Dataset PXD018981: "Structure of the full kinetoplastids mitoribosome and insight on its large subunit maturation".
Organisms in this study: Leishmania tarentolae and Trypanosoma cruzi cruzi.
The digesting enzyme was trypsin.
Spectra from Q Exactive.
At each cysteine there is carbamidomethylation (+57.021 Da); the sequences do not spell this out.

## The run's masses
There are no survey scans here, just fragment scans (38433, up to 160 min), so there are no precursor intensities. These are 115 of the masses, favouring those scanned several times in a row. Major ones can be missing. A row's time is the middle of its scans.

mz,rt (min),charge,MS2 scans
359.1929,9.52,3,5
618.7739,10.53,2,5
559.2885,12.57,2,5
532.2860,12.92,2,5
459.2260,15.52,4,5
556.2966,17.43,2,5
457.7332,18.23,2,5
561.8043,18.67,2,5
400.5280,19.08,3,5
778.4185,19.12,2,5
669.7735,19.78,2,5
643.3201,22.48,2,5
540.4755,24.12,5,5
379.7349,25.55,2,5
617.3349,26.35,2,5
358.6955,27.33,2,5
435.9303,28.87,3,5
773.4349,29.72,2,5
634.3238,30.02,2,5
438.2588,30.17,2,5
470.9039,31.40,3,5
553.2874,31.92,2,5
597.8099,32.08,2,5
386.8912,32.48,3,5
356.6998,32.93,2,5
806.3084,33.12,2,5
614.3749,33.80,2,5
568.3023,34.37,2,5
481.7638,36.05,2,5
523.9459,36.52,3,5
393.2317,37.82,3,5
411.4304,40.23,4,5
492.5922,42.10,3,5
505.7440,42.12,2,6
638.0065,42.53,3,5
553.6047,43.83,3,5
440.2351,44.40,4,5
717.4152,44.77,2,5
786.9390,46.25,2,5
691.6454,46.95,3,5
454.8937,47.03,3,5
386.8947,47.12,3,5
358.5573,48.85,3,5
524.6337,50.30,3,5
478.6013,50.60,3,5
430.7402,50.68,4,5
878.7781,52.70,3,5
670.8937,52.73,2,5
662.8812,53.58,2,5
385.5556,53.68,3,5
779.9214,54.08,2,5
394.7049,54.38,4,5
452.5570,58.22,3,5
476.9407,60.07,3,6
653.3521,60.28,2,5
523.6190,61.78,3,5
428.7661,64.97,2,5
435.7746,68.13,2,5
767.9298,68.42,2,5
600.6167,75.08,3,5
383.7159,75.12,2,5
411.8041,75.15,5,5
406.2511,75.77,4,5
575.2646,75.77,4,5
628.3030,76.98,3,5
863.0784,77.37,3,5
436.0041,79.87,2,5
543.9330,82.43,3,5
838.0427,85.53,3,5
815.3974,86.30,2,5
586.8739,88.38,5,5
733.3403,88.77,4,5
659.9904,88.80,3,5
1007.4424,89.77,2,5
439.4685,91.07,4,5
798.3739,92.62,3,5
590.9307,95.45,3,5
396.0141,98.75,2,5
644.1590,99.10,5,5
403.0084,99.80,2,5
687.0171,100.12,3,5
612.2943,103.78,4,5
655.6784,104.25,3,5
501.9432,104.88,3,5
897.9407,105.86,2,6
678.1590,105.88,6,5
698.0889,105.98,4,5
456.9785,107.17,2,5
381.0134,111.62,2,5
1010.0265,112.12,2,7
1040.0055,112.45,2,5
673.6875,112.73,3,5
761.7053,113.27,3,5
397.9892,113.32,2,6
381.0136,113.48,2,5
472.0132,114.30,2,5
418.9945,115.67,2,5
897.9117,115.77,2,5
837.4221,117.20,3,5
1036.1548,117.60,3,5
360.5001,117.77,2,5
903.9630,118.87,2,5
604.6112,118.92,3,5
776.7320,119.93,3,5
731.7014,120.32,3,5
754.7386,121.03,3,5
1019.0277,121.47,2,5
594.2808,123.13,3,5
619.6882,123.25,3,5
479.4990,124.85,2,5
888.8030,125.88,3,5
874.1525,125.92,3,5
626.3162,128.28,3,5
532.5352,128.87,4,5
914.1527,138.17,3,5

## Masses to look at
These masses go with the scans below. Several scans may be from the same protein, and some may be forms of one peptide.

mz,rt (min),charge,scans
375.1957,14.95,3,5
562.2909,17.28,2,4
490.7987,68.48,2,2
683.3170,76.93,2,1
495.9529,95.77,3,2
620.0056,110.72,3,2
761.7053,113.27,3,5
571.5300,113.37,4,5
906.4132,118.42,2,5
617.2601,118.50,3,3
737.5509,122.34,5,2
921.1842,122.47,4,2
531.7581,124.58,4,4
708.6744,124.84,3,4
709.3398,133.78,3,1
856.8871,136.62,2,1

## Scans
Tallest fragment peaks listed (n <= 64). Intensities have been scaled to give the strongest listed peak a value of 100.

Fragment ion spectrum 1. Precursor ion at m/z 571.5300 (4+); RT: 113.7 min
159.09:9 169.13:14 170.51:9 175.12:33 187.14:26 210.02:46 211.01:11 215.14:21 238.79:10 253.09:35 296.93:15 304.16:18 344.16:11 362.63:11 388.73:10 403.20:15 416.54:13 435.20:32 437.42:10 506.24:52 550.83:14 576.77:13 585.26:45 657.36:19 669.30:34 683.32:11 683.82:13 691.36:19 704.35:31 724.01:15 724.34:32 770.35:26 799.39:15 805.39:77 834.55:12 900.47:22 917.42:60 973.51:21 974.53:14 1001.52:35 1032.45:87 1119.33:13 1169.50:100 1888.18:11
Best hit: ITTRGQFNPVHDFTYAMER
P(correct): 99%
From: Mitochondrial SSU ribosomal protein (ECC02_002768, A0A7J6YC73, Trypanosoma cruzi)
Fragment assignments: y(1) (175.12), a(2) (187.14), b(2) (215.14), HD internal (253.09), y(2) (304.16), y(3) (435.20), y(4) (506.24), y(9)++ (585.26), b(6) (657.36), y(5) (669.30), y(11)++ (683.32), y(11)++ isotope (683.82), y(18)+++ (724.01), y(6) (770.35), b(14)-NH3++ (799.39), b(8)-H2O (900.47), y(7) (917.42), y(8) (1032.45), y(9) (1169.50)

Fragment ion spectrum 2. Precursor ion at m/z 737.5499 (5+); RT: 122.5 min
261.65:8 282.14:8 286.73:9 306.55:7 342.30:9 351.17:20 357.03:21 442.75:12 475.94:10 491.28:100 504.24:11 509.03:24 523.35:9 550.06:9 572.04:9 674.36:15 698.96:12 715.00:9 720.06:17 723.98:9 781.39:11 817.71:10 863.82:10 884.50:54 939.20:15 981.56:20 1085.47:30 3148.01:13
Best hit: GDNDQKDSANANAKHPCQFAPPSSYPPIEALWR via the M+2 peak
P(correct): 60%
From: a variant or close relative of Mitochondrial SSU ribosomal protein (ECC02_002768, A0A7J6YC73, Trypanosoma cruzi), if the peptide is right
Fragment assignments: y(7)++ (442.75), y(8)++ (491.28), y(5) (674.36), b(20)+++ (723.98), y(7) (884.50), y(8) (981.56), b(20)++ (1085.47)

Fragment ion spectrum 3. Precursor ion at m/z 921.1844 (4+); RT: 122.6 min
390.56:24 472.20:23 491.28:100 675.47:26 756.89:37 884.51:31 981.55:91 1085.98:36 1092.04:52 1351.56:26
Best hit: GDNDQKDSANANAKHPCQFAPPSSYPPIEALWR
P(correct): 60%
From: a variant or close relative of Mitochondrial SSU ribosomal protein (ECC02_002768, A0A7J6YC73, Trypanosoma cruzi), if the peptide is right
Fragment assignments: y(8)++ (491.28), y(13)++ (756.89), y(7) (884.51), y(8) (981.55)

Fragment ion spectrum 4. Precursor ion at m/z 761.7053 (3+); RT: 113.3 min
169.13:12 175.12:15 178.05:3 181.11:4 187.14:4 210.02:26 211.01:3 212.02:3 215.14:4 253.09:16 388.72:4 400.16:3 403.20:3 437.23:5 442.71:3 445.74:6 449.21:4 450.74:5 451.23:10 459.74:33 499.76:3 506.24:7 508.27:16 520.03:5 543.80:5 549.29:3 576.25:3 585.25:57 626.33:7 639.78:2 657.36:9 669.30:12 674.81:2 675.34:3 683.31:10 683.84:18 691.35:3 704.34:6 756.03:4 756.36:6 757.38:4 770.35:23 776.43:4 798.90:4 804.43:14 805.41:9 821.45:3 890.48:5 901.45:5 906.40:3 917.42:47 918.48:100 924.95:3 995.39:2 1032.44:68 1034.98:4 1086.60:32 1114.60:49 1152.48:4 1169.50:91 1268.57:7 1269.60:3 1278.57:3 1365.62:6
The same neutral mass as scan 1, at another charge and at about the same time. Recurring here: that scan's y(4), y(5), y(6), y(7), y(8), y(9), y(9)++ and y(11)++.
Best hit: ITTRGQFNPVHDFTYAMER
P(correct): 99%
From: Mitochondrial SSU ribosomal protein (ECC02_002768, A0A7J6YC73, Trypanosoma cruzi)
Fragment assignments: y(1) (175.12), a(2) (187.14), b(2) (215.14), HD internal (253.09), PVHD internal (449.21), b(8)-H2O++ (450.74), b(8)-NH3++ (451.23), b(8)++ (459.74), b(9)-NH3++ (499.76), y(4) (506.24), b(9)++ (508.27), b(10)-NH3++ (549.29), y(9)-H2O++ (576.25), y(9)++ (585.25), b(11)++ (626.33), b(6) (657.36), y(5) (669.30), b(12)-NH3++ (675.34), y(11)++ (683.31), b(12)++ (683.84), precursor-NH3+++ (756.03), precursor-NH3+++ isotope (756.36), b(13)++ (757.38), y(6) (770.35), a(7) (776.43), b(14)-H2O++ (798.90), b(7) (804.43), a(8) (890.48), b(8)-NH3 (901.45), y(7) (917.42), b(8) (918.48), b(16)++ (924.95), y(8) (1032.44), y(17)++ (1034.98), a(10) (1086.60), b(10) (1114.60), y(9)-NH3 (1152.48), y(9) (1169.50), y(10) (1268.57), y(11) (1365.62)

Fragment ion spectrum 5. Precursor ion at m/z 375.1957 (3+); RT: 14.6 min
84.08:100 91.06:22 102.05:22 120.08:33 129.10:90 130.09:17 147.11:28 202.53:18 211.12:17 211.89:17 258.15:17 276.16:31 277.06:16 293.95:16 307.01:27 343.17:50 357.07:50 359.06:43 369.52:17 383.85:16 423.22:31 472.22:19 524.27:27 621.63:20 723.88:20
Best hit: ARDEKTFEK
P(correct): 99%
From: Mitochondrial SSU ribosomal protein (ECC02_002768, A0A7J6YC73, Trypanosoma cruzi)
Fragment assignments: immonium K-NH3 (84.08), immonium E (102.05), immonium F (120.08), y(1)-H2O (129.10), y(1)-NH3 (130.09), y(1) (147.11), b(2)-NH3 (211.12), y(2)-H2O (258.15), y(2) (276.16), b(3) (343.17), precursor-NH3+++ (369.52), y(3) (423.22), b(4) (472.22), y(4) (524.27)

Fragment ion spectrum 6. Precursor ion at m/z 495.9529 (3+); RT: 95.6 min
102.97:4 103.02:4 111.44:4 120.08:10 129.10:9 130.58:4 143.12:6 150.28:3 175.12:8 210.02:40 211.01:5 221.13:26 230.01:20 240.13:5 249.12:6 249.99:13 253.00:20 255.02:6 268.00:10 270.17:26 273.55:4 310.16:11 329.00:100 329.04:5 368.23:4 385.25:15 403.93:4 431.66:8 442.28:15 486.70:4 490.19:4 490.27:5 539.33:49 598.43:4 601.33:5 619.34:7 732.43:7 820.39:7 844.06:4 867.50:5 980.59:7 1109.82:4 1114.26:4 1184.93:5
Best hit: TFEKLITNPGPLR
P(correct): 99%
From: Mitochondrial SSU ribosomal protein (ECC02_002768, A0A7J6YC73, Trypanosoma cruzi)
Fragment assignments: immonium F (120.08), y(1) (175.12), a(2) (221.13), b(2) (249.12), y(5)++ (270.17), y(3)-NH3 (368.23), y(3) (385.25), y(4) (442.28), precursor-NH3+++ (490.27), y(5) (539.33), b(5)-H2O (601.33), b(5) (619.34), b(6) (732.43), y(8) (867.50), y(9) (980.59)

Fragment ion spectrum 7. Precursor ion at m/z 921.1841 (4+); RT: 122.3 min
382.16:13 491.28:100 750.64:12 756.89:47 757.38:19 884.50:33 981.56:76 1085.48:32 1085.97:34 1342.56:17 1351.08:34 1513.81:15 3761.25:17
Best hit: GDNDQKDSANANAKHPCQFAPPSSYPPIEALWR
P(correct): 60%
From: a variant or close relative of Mitochondrial SSU ribosomal protein (ECC02_002768, A0A7J6YC73, Trypanosoma cruzi), if the peptide is right
Fragment assignments: y(8)++ (491.28), y(13)++ (756.89), y(7) (884.50), y(8) (981.56), b(20)++ (1085.48), b(25)-NH3++ (1342.56), b(25)++ (1351.08)

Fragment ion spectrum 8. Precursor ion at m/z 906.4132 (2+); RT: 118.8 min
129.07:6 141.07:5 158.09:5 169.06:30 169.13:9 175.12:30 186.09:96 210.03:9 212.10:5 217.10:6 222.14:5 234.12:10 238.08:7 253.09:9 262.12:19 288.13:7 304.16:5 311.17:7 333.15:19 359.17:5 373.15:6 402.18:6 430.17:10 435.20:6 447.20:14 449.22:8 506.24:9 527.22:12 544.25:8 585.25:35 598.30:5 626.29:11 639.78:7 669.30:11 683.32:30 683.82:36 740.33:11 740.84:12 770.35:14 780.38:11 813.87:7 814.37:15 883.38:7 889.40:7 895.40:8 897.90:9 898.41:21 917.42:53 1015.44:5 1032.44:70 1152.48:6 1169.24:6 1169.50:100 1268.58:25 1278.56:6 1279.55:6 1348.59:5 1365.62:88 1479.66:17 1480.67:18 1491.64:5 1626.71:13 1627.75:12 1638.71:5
Against scan 1, the neutral mass is about 471.28 Da lighter. Shared peaks include scan 1's y(4), y(5), y(6), y(7), y(8), y(9), y(9)++ and y(11)++. Moved by the same mass: that scan's b(6) to 186.09 (b(2) here).
Best hit: GQFNPVHDFTYAMER
P(correct): 99%
From: Mitochondrial SSU ribosomal protein (ECC02_002768, A0A7J6YC73, Trypanosoma cruzi)
Fragment assignments: a(2) (158.09), b(2)-NH3 (169.06), y(1) (175.12), b(2) (186.09), NP internal (212.10), FN-CO internal (234.12), HD internal (253.09), FN internal (262.12), y(2) (304.16), NPV internal (311.17), b(3) (333.15), FNP internal (359.17), b(4)-NH3 (430.17), b(4) (447.20), y(4) (506.24), b(5)-NH3 (527.22), b(5) (544.25), y(9)++ (585.25), b(6)-NH3 (626.29), y(5) (669.30), y(11)++ (683.32), y(11)++ isotope (683.82), y(12)++ (740.33), y(12)++ isotope (740.84), y(6) (770.35), b(7) (780.38), y(13)++ (813.87), b(8) (895.40), precursor-NH3++ (897.90), y(7) (917.42), y(8) (1032.44), y(9)-NH3 (1152.48), y(9) (1169.50), y(10) (1268.58), y(11)-NH3 (1348.59), y(11) (1365.62), y(12) (1479.66), y(12) isotope (1480.67), b(13)-NH3 (1491.64)

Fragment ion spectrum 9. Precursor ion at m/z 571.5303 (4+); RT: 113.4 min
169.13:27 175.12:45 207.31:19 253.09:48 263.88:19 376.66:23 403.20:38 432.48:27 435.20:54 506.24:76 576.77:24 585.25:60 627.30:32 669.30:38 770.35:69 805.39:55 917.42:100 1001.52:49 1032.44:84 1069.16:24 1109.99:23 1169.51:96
Same precursor as scan 1 and at about the same time. Shared peaks include that scan's y(3), y(4), y(5), y(6), y(7), y(8), y(9) and y(9)++.
Best hit: ITTRGQFNPVHDFTYAMER
P(correct): 90%
From: Mitochondrial SSU ribosomal protein (ECC02_002768, A0A7J6YC73, Trypanosoma cruzi)
Fragment assignments: y(1) (175.12), HD internal (253.09), y(3) (435.20), y(4) (506.24), y(9)++ (585.25), y(5) (669.30), y(6) (770.35), y(7) (917.42), y(8) (1032.44), y(9) (1169.51)

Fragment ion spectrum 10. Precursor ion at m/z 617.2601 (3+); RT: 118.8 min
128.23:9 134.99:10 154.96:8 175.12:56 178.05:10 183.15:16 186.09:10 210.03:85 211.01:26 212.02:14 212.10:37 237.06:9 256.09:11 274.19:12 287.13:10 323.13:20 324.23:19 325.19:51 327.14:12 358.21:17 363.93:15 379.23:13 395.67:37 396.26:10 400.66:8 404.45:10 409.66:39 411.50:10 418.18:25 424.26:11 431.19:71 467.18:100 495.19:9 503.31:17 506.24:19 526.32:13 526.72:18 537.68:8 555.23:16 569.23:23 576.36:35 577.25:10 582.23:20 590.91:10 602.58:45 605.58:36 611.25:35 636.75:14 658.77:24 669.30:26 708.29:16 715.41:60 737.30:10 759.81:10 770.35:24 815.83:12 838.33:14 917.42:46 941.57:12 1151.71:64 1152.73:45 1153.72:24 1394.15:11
Relative to scan 8, this peptide measures about 37.95 Da heavier. Shared peaks include scan 8's b(2), y(1), y(4), y(5), y(6) and y(7).
Best hit: GQFNPVHDFTYAMER + a calcium ion in place of two protons (+37.947 Da) (site open)
P(correct): 90%
From: Mitochondrial SSU ribosomal protein (ECC02_002768, A0A7J6YC73, Trypanosoma cruzi)
Fragment assignments: y(1) (175.12), b(2) (186.09), y(2)-NH3 (287.13), y(3)-NH3 (418.18), b(8)++ (467.18), YAME internal (495.19), y(4) (506.24), b(10)-H2O++ (582.23), precursor-H2O+++ (611.25), y(5) (669.30), b(12)++ (708.29), y(6) (770.35), b(14)++ (838.33), y(7) (917.42)

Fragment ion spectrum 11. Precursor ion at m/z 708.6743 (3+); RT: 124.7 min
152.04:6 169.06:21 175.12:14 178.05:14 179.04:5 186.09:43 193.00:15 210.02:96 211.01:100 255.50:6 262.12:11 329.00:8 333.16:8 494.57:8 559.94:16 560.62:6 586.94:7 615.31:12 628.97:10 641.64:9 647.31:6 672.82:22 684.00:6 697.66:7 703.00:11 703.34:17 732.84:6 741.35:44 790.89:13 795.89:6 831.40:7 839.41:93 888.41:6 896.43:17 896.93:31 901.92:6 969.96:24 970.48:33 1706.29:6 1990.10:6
Against scan 8, this peptide measures about 312.19 Da heavier. Shared peaks include that scan's b(2), b(3) and y(1). Moved by the same mass, divided by the ion's charge: scan 8's y(9)++ to 741.35 (y(12)++ here), y(11)++ to 839.41 (y(14)++ here), y(12)++ to 896.43 (y(15)++ here), y(13)++ to 969.96 (y(16)++ here).
Best hit: GQFNPVHDFTYAMERGVR
P(correct): 90%
From: Mitochondrial SSU ribosomal protein (ECC02_002768, A0A7J6YC73, Trypanosoma cruzi)
Fragment assignments: b(2)-NH3 (169.06), y(1) (175.12), b(2) (186.09), FN internal (262.12), b(3) (333.16), y(10)++ (615.31), y(11)++ (672.82), precursor-NH3+++ (703.00), precursor-NH3+++ isotope (703.34), y(12)-NH3++ (732.84), y(12)++ (741.35), y(13)++ (790.89), y(14)++ (839.41), y(15)++ (896.43), y(15)++ isotope (896.93), y(16)++ (969.96)

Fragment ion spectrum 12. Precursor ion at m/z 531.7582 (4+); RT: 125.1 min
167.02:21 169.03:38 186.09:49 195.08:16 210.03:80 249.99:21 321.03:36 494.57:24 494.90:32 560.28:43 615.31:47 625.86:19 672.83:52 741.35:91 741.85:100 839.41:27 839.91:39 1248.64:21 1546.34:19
The same neutral mass as scan 11, in a different charge state and at about the same time. Recurring here: scan 11's b(2), y(10)++, y(11)++, y(12)++ and y(14)++.
Best hit: GQFNPVHDFTYAMERGVR
P(correct): 90%
From: Mitochondrial SSU ribosomal protein (ECC02_002768, A0A7J6YC73, Trypanosoma cruzi)
Fragment assignments: b(2) (186.09), y(12)+++ (494.57), y(12)+++ isotope (494.90), y(10)++ (615.31), y(11)++ (672.83), y(12)++ (741.35), y(12)++ isotope (741.85), y(14)++ (839.41), y(14)++ isotope (839.91)

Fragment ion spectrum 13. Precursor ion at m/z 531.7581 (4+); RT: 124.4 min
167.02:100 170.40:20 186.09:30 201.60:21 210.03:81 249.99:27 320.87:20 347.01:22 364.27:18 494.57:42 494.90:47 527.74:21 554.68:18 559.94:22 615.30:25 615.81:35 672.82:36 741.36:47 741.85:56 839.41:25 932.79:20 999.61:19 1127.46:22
The same precursor as scan 12. The peaks in common include that scan's b(2), y(10)++, y(11)++, y(12)++, y(12)+++ and y(14)++.
Best hit: GQFNPVHDFTYAMERGVR
P(correct): 90%
From: Mitochondrial SSU ribosomal protein (ECC02_002768, A0A7J6YC73, Trypanosoma cruzi)
Fragment assignments: b(2) (186.09), y(12)+++ (494.57), y(12)+++ isotope (494.90), y(14)+++ (559.94), y(10)++ (615.30), y(11)++ (672.82), y(12)++ (741.36), y(14)++ (839.41)

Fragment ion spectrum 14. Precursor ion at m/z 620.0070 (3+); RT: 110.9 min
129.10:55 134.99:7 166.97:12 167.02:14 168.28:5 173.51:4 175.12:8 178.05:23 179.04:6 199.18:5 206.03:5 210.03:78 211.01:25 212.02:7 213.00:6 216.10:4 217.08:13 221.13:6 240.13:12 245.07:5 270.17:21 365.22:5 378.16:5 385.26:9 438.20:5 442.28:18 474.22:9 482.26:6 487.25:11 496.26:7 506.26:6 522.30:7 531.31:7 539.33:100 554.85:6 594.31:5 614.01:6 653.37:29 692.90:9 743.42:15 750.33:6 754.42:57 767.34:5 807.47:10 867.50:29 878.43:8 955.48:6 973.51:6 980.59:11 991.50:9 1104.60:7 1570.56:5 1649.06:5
Compared with scan 6, the neutral mass is about 372.16 Da heavier. Recurring here: scan 6's y(1), y(3), y(4), y(5), y(5)++, y(8) and y(9). Moved by the same mass: scan 6's b(6) to 1104.60 (b(9) here).
Best hit: DEKTFEKLITNPGPLR
P(correct): 99%
From: Mitochondrial SSU ribosomal protein (ECC02_002768, A0A7J6YC73, Trypanosoma cruzi)
Fragment assignments: y(1) (175.12), a(2) (217.08), b(2) (245.07), y(5)++ (270.17), PGPL internal (365.22), TFE internal (378.16), y(3) (385.26), y(4) (442.28), b(4) (474.22), b(8)-H2O++ (487.25), b(8)++ (496.26), y(5)-NH3 (522.30), y(5) (539.33), y(10)++ (554.85), precursor-H2O+++ (614.01), y(6) (653.37), y(12)++ (692.90), y(13)++ (743.42), b(6) (750.33), y(7) (754.42), y(14)++ (807.47), y(8) (867.50), b(7) (878.43), b(8)-H2O (973.51), y(9) (980.59), b(9) (1104.60)

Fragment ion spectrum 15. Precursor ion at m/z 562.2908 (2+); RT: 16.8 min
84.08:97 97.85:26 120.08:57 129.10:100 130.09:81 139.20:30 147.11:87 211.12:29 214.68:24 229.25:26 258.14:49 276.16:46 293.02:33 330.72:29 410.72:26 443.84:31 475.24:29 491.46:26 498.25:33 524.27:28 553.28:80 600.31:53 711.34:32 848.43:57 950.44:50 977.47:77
Same neutral mass as scan 5, at another charge, but 2 min later. Shared peaks include scan 5's y(1), y(2) and y(4).
Best hit: ARDEKTFEK
P(correct): 90%
From: Mitochondrial SSU ribosomal protein (ECC02_002768, A0A7J6YC73, Trypanosoma cruzi)
Fragment assignments: immonium K-NH3 (84.08), immonium F (120.08), y(1)-H2O (129.10), y(1)-NH3 (130.09), y(1) (147.11), b(2)-NH3 (211.12), y(2)-H2O (258.14), y(2) (276.16), y(4) (524.27), precursor-H2O++ (553.28), b(5) (600.31), b(7) (848.43), b(8) (977.47)

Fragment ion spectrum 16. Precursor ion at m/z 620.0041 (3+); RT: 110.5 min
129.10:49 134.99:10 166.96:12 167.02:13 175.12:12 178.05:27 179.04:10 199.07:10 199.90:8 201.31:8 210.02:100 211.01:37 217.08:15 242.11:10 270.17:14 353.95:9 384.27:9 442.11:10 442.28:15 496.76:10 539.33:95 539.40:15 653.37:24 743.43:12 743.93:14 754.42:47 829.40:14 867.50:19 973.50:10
The same precursor as scan 14 and at about the same time. Recurring here: scan 14's y(1), y(4), y(5), y(5)++, y(6), y(7) and y(13)++.
Best hit: DEKTFEKLITNPGPLR
P(correct): 90%
From: Mitochondrial SSU ribosomal protein (ECC02_002768, A0A7J6YC73, Trypanosoma cruzi)
Fragment assignments: y(1) (175.12), a(2) (217.08), y(5)++ (270.17), y(4) (442.28), y(5) (539.33), y(6) (653.37), y(13)++ (743.43), y(13)++ isotope (743.93), y(7) (754.42), b(8)-H2O (973.50)

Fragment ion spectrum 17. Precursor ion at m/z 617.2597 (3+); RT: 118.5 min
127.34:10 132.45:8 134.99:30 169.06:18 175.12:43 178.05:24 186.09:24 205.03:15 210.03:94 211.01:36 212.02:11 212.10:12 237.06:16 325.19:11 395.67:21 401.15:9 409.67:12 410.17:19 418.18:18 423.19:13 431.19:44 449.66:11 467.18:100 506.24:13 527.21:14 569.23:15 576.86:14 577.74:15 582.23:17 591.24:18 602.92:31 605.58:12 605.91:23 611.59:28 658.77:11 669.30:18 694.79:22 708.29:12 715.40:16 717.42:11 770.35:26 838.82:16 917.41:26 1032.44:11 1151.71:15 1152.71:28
Same neutral mass and time as scan 10, whose b(2), b(8)++, b(12)++, y(4), y(5), y(6) and y(7) are here too. So it is probably the same peptide, though this scan can't settle it alone.
Best hit: unassigned

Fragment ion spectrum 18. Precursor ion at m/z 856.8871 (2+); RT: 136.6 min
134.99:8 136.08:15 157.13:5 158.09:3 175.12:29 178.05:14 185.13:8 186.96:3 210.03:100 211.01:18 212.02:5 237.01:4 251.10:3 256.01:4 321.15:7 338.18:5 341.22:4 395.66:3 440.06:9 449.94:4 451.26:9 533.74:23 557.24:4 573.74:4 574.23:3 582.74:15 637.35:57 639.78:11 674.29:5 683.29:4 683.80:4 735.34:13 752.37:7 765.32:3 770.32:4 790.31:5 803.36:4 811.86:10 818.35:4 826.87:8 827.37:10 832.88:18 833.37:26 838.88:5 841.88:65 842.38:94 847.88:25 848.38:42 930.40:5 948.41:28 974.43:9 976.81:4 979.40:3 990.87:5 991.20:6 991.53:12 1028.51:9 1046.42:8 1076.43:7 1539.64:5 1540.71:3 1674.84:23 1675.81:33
Best hit: IAYSPDYLDWLYR + a calcium ion in place of two protons (+37.947 Da) (site open)
P(correct): 90%
From: Mitochondrial SSU ribosomal protein (ECC02_002768, A0A7J6YC73, Trypanosoma cruzi)
Fragment assignments: immonium Y (136.08), a(2) (157.13), y(1)-NH3 (158.09), y(1) (175.12), b(2) (185.13), y(2)-NH3 (321.15), y(2) (338.18), y(3) (451.26), y(8)-NH3++ (582.74), y(4) (637.35), y(9)++ (639.78), y(10)-H2O++ (674.29), y(10)++ (683.29), y(5)-NH3 (735.34), y(5) (752.37), precursor-H2O++ (847.88), precursor-NH3++ (848.38), y(7) (1028.51), b(9) (1076.43)

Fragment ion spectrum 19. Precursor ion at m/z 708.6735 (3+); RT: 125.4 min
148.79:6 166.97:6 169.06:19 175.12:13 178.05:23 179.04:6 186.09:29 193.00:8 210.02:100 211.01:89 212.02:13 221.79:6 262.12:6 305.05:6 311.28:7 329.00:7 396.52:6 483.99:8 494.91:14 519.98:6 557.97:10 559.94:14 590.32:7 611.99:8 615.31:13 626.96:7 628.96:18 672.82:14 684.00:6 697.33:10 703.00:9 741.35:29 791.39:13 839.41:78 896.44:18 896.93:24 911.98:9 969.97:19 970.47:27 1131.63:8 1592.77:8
The same precursor as scan 11. Recurring here: that scan's b(2), y(1), y(10)++, y(11)++, y(12)++, y(14)++, y(15)++ and y(16)++.
Best hit: GQFNPVHDFTYAMERGVR
P(correct): 90%
From: Mitochondrial SSU ribosomal protein (ECC02_002768, A0A7J6YC73, Trypanosoma cruzi)
Fragment assignments: b(2)-NH3 (169.06), y(1) (175.12), b(2) (186.09), y(10)++ (615.31), y(11)++ (672.82), PVHDFT internal (697.33), precursor-NH3+++ (703.00), y(12)++ (741.35), y(14)++ (839.41), y(15)++ (896.44), y(16)++ (969.97), y(16)++ isotope (970.47)

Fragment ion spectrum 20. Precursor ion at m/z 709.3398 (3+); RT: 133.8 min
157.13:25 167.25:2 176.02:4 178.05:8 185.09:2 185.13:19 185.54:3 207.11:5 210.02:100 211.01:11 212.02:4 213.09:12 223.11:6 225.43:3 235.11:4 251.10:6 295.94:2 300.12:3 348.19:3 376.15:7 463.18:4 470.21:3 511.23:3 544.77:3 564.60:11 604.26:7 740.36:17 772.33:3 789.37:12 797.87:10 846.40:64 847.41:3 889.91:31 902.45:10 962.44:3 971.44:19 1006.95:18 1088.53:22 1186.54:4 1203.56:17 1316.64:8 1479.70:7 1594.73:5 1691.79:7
Relative to scan 18, the neutral mass is about 413.24 Da heavier. Shared peaks include that scan's b(2). Shifted by that mass, divided by the ion's charge: scan 18's y(9)++ to 846.40 (y(12)++ here), y(10)++ to 889.91 (y(13)++ here).
Best hit: IAYSPDYLDWLYRCYK
P(correct): 99%
From: Mitochondrial SSU ribosomal protein (ECC02_002768, A0A7J6YC73, Trypanosoma cruzi)
Fragment assignments: a(2) (157.13), SP internal (185.09), b(2) (185.13), AY-CO internal (207.11), PD internal (213.09), YS-CO internal (223.11), AY internal (235.11), YS internal (251.10), SPD internal (300.12), b(3) (348.19), PDY internal (376.15), YSPD internal (463.18), y(3) (470.21), y(7)++ (544.77), PDYLD internal (604.26), y(10)++ (740.36), y(5) (789.37), y(11)++ (797.87), y(12)++ (846.40), y(13)++ (889.91), y(6) (902.45), y(14)-H2O++ (962.44), y(14)++ (971.44), y(15)++ (1006.95), y(7) (1088.53), y(8)-NH3 (1186.54), y(8) (1203.56), y(9) (1316.64), y(10) (1479.70), y(11) (1594.73), y(12) (1691.79)

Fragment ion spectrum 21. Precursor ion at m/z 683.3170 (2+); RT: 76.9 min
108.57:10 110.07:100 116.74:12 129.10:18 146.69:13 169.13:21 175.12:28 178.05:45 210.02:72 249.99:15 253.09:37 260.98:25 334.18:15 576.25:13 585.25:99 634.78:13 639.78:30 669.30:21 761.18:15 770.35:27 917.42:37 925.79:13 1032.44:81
Compared with scan 8, the neutral mass is about 446.19 Da lighter. Recurring here: that scan's y(1), y(5), y(6), y(7), y(8) and y(9)++. Shifted by that mass: that scan's b(7) to 334.18 (b(3) here).
Best hit: PVHDFTYAMER
P(correct): 99%
From: Mitochondrial SSU ribosomal protein (ECC02_002768, A0A7J6YC73, Trypanosoma cruzi)
Fragment assignments: immonium H (110.07), a(2) (169.13), y(1) (175.12), HD internal (253.09), b(3) (334.18), y(9)-H2O++ (576.25), y(9)++ (585.25), y(10)++ (634.78), y(5) (669.30), y(6) (770.35), y(7) (917.42), y(8) (1032.44)

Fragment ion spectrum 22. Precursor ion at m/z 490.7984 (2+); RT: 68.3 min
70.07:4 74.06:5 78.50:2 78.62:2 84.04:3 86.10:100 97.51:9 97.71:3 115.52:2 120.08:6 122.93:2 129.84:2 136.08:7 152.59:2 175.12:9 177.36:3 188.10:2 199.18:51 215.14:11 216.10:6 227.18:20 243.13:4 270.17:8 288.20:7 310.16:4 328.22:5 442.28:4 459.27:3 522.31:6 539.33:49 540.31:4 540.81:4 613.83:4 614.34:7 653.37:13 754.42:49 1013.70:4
Against scan 6, this peptide measures about 505.25 Da lighter. Shared peaks include that scan's y(1), y(4), y(5) and y(5)++. Moved by the same mass: scan 6's b(6) to 227.18 (b(2) here).
Best hit: LITNPGPLR
P(correct): 99%
From: Mitochondrial SSU ribosomal protein (ECC02_002768, A0A7J6YC73, Trypanosoma cruzi)
Fragment assignments: immonium P (70.07), immonium T (74.06), immonium L/I (86.10), y(1) (175.12), TN-CO internal (188.10), a(2) (199.18), IT internal (215.14), TN internal (216.10), b(2) (227.18), y(5)++ (270.17), y(2) (288.20), b(3) (328.22), y(4) (442.28), y(5)-NH3 (522.31), y(5) (539.33), y(6) (653.37), y(7) (754.42)

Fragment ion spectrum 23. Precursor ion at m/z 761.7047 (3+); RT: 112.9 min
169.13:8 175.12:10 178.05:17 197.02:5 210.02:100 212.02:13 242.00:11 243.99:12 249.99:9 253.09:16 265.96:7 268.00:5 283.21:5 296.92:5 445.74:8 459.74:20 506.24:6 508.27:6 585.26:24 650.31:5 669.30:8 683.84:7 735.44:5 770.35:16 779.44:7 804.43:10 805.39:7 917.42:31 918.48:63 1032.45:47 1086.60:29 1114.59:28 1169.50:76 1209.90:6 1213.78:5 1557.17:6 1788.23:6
Same neutral mass as scan 9, at another charge and at about the same time. The peaks in common include scan 9's y(1), y(4), y(5), y(6), y(7), y(8), y(9) and y(9)++.
Best hit: ITTRGQFNPVHDFTYAMER
P(correct): 99%
From: Mitochondrial SSU ribosomal protein (ECC02_002768, A0A7J6YC73, Trypanosoma cruzi)
Fragment assignments: y(1) (175.12), HD internal (253.09), b(8)++ (459.74), y(4) (506.24), b(9)++ (508.27), y(9)++ (585.26), y(5) (669.30), b(12)++ (683.84), y(6) (770.35), b(7) (804.43), y(7) (917.42), b(8) (918.48), y(8) (1032.45), a(10) (1086.60), b(10) (1114.59), y(9) (1169.50)

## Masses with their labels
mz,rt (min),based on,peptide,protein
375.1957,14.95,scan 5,ARDEKTFEK,Mitochondrial SSU ribosomal protein (A0A7J6YC73)
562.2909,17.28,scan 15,ARDEKTFEK,Mitochondrial SSU ribosomal protein (A0A7J6YC73)
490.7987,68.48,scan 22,LITNPGPLR,Mitochondrial SSU ribosomal protein (A0A7J6YC73)
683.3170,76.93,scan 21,PVHDFTYAMER,Mitochondrial SSU ribosomal protein (A0A7J6YC73)
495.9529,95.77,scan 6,TFEKLITNPGPLR,Mitochondrial SSU ribosomal protein (A0A7J6YC73)
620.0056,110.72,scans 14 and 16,DEKTFEKLITNPGPLR,Mitochondrial SSU ribosomal protein (A0A7J6YC73)
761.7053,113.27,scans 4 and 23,ITTRGQFNPVHDFTYAMER,Mitochondrial SSU ribosomal protein (A0A7J6YC73)
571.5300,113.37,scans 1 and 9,ITTRGQFNPVHDFTYAMER,Mitochondrial SSU ribosomal protein (A0A7J6YC73)
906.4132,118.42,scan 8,GQFNPVHDFTYAMER,Mitochondrial SSU ribosomal protein (A0A7J6YC73)
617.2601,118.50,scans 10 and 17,"GQFNPVHDFTYAMER, carrying a calcium ion in place of two protons (+37.947 Da) at an undetermined site",Mitochondrial SSU ribosomal protein (A0A7J6YC73)
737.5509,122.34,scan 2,GDNDQKDSANANAKHPCQFAPPSSYPPIEALWR via the M+2 peak (uncertain),"a variant or close relative of Mitochondrial SSU ribosomal protein (A0A7J6YC73), if the peptide is right"
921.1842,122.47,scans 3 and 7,GDNDQKDSANANAKHPCQFAPPSSYPPIEALWR (uncertain),"a variant or close relative of Mitochondrial SSU ribosomal protein (A0A7J6YC73), if the peptide is right"
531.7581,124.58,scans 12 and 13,GQFNPVHDFTYAMERGVR,Mitochondrial SSU ribosomal protein (A0A7J6YC73)
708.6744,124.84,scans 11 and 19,GQFNPVHDFTYAMERGVR,Mitochondrial SSU ribosomal protein (A0A7J6YC73)
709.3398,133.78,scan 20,IAYSPDYLDWLYRCYK,Mitochondrial SSU ribosomal protein (A0A7J6YC73)
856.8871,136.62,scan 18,"IAYSPDYLDWLYR and a calcium ion in place of two protons (+37.947 Da), position not fixed by the fragments",Mitochondrial SSU ribosomal protein (A0A7J6YC73)

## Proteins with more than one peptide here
- Scans 1, 4, 5, 6, 8, 9, 10, 11, 12, 13, 14, 15, 16, 18, 19, 20, 21, 22 and 23: 10 peptides of Mitochondrial SSU ribosomal protein (ECC02_002768, A0A7J6YC73, Trypanosoma cruzi). These scans cover residues 39-94 of its 714 residues. Scans 2, 3 and 7 may belong here too.